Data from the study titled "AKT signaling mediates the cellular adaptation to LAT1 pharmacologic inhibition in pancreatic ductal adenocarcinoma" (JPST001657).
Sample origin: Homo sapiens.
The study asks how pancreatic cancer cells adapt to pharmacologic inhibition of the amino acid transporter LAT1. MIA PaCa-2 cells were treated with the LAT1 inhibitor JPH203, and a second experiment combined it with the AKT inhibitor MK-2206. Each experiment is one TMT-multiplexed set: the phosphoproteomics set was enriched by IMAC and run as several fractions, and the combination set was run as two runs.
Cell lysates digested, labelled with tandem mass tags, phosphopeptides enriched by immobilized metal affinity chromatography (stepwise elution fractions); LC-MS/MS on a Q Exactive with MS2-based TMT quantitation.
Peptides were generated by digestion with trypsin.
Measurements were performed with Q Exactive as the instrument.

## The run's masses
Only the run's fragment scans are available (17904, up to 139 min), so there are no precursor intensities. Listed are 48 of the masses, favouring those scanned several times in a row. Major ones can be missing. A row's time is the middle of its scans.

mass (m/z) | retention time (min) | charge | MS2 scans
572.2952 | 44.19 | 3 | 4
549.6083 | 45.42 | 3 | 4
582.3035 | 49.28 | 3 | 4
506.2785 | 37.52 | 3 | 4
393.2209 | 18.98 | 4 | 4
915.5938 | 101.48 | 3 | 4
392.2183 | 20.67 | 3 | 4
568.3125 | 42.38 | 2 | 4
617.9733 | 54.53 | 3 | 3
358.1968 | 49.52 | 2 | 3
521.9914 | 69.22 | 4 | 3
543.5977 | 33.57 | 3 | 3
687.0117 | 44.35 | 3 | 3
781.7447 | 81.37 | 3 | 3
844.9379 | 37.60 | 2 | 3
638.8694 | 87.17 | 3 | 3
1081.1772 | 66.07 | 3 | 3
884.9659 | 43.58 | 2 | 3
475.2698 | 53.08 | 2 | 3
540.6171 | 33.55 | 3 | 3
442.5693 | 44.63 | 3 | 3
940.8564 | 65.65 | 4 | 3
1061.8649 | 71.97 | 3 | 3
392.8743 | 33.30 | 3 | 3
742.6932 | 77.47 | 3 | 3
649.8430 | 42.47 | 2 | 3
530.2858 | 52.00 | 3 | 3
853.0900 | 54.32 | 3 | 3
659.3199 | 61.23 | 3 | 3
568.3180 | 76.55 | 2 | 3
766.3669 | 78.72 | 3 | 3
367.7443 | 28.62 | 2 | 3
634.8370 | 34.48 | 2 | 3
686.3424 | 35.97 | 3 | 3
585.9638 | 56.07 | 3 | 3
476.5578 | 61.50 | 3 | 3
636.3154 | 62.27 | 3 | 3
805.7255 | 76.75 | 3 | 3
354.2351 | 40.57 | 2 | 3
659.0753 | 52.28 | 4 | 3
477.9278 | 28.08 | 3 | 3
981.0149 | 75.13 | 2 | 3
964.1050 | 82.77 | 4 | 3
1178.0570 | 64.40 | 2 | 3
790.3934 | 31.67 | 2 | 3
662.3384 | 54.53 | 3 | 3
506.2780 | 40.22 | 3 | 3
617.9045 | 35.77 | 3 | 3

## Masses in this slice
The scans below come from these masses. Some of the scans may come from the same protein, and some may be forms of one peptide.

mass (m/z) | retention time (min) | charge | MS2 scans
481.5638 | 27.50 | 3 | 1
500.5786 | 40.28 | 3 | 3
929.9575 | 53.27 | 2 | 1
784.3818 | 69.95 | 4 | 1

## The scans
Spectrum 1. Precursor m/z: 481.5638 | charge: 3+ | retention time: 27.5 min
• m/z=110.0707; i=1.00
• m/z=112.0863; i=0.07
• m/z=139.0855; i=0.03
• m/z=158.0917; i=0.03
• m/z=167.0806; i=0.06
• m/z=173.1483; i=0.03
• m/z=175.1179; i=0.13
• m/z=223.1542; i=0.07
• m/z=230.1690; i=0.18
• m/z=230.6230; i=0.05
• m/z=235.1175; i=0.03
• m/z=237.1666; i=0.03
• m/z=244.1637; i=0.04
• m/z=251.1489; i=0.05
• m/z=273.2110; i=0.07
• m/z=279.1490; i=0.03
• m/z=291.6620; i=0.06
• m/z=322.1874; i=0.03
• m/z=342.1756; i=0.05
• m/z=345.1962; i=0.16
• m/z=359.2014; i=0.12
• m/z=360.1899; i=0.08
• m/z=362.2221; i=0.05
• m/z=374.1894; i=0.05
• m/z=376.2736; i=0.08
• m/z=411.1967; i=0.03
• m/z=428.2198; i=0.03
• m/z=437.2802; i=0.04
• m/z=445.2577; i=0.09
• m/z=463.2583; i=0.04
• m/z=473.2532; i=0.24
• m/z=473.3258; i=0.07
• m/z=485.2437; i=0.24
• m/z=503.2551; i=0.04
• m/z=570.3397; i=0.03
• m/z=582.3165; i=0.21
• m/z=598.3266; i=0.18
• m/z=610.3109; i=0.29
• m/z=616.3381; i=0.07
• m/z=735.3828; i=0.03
Top candidate: [TMT6plex]-DQHHLGS[Phospho]PSR
ID confidence: probable
Other possibilities: none found
Source protein: Bromodomain-containing protein 9 (BRD9, Q9H8M2)
Labelled peaks:
110.07  H immonium
112.09  R-NH3 immonium
158.09  y1-NH3
175.12  y1
223.15  internal HL-CO
230.17  cleaved tag
251.15  internal HL
342.18  y3-NH3
345.20  b1
359.20  y3
374.19  b4^2+
428.22  y4-H3PO4
445.26  a2
473.25  b2
485.24  y5-H3PO4
582.32  a3
598.33  y6-H3PO4
610.31  b3
735.38  y7-H3PO4

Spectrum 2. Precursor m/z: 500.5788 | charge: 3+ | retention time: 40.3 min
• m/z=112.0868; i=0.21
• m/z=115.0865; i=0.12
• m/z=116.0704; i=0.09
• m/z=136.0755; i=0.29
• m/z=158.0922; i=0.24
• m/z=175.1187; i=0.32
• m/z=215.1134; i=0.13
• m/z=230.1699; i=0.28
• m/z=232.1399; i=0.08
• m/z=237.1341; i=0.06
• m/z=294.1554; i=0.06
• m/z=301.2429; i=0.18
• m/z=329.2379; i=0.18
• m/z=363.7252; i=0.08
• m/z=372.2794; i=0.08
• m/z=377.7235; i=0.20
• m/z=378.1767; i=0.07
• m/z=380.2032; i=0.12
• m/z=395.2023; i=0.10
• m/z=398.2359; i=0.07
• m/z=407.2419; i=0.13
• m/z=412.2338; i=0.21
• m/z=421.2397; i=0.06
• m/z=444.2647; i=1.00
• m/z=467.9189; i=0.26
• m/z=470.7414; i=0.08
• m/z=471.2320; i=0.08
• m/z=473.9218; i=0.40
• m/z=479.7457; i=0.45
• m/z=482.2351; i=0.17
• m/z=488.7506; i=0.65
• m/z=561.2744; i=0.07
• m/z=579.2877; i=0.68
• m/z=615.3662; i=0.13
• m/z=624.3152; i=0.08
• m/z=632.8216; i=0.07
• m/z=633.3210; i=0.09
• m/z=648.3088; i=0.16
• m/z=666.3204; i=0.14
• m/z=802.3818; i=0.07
Top candidate: [TMT6plex]-VDGPRS[Phospho]PSYGR
ID confidence: confident
Other possibilities: none found
Source protein: Serine/arginine-rich splicing factor 1 (SRSF1, Q07955)
Labelled peaks:
112.09  R-NH3 immonium
136.08  Y immonium
158.09  y1-NH3
175.12  y1
215.11  y2-NH3
230.17  cleaved tag
232.14  y2
301.24  a1
329.24  b1
377.72  b5^2+
378.18  y3-NH3
395.20  y3
412.23  b6-H3PO4^2+
444.26  b2
467.92  parent-H3PO4^3+
479.75  y9-H3PO4^2+
482.24  y4
561.27  y5-H2O
579.29  y5
648.31  y6-H3PO4

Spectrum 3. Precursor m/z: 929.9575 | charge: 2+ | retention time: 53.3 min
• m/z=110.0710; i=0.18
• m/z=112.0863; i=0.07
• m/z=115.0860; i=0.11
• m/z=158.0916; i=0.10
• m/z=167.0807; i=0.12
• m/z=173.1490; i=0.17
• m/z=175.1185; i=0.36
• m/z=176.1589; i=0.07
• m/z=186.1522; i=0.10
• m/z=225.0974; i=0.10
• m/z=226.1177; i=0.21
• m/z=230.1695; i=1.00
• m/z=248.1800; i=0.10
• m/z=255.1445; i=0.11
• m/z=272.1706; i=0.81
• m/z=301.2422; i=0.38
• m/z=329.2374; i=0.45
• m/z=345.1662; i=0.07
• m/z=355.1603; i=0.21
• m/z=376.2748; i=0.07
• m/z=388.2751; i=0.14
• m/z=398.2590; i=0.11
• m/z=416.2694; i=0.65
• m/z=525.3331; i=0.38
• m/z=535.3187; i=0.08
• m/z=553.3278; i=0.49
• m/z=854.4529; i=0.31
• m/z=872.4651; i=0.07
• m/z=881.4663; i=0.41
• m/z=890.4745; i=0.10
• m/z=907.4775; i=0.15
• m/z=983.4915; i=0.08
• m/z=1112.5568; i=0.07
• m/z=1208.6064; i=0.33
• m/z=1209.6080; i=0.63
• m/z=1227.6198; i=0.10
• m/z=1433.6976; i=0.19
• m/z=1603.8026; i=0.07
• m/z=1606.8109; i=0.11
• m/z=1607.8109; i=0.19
Top candidate: [TMT6plex]-VSHPQEPMLTAS[Phospho]PR
ID confidence: probable
Other possibilities: [TMT6plex]-VSHPQEPMLT[Phospho]ASPR (unlikely)
Source protein: Carboxyl-terminal PDZ ligand of neuronal nitric oxide synthase protein (NOS1AP, O75052)
Labelled peaks for the first candidate:
110.07  H immonium
112.09  R-NH3 immonium
158.09  y1-NH3
175.12  y1
225.10  internal SH
226.12  internal PQ
230.17  cleaved tag
255.14  y2-NH3
272.17  y2
301.24  a1
329.24  b1
355.16  internal PQE
388.28  a2
398.26  b2-H2O
416.27  b2
525.33  a3
535.32  b3-H2O
553.33  b3
854.45  y8-H3PO4
907.48  b6
983.49  y9-H3PO4
1208.61  y11-H3PO4

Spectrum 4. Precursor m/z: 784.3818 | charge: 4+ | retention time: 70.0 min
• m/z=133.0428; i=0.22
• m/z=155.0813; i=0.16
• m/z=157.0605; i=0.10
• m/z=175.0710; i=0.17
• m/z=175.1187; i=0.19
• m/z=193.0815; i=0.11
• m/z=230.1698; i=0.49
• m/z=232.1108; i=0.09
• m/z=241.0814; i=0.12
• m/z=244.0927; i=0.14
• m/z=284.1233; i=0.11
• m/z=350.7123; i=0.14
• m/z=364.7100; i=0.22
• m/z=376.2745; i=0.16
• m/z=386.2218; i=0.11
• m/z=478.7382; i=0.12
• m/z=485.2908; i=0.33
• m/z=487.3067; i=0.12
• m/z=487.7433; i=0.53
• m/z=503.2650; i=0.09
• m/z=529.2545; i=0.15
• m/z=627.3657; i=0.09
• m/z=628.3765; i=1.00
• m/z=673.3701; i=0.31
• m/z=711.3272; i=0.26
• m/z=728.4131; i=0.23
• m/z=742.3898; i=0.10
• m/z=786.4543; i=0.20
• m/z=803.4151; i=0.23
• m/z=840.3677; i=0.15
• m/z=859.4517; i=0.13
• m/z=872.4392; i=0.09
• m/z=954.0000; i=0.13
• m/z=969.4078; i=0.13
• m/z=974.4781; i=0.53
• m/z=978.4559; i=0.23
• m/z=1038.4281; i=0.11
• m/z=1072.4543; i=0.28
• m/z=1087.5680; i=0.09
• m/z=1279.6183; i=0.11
Top candidate: [TMT6plex]-SS[Phospho]VQEEC[Carbamidomethyl]VSTISSSK[TMT6plex]DEDPLAATR
ID confidence: possible
Other possibilities: [TMT6plex]-S[Phospho]SVQEEC[Carbamidomethyl]VSTISSSK[TMT6plex]DEDPLAATR (unlikely)
Source protein: tRNA methyltransferase 10 homolog C (TRMT10C, Q7L0Y3)
Labelled peaks for the first candidate:
133.04  C(cam) immonium
175.12  y1
230.17  cleaved tag
386.22  b2-H3PO4
485.29  b3-H3PO4
628.38  y6
711.33  b4
742.39  b5-H3PO4
803.42  y13^2+
840.37  b5
872.44  y8
954.00  y16^2+
969.41  b6

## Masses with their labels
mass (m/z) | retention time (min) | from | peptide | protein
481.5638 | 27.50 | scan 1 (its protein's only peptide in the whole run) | [TMT6plex]-DQHHLGS[Phospho]PSR | BRD9 (rests on one peptide)
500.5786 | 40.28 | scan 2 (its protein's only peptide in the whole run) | [TMT6plex]-VDGPRS[Phospho]PSYGR | SRSF1 (rests on one peptide)
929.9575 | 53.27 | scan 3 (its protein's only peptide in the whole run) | [TMT6plex]-VSHPQEPMLTAS[Phospho]PR (site uncertain) | NOS1AP (rests on one peptide)
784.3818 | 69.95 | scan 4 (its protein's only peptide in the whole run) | [TMT6plex]-SS[Phospho]VQEEC[Carbamidomethyl]VSTISSSK[TMT6plex]DEDPLAATR (site uncertain) | TRMT10C (rests on one peptide)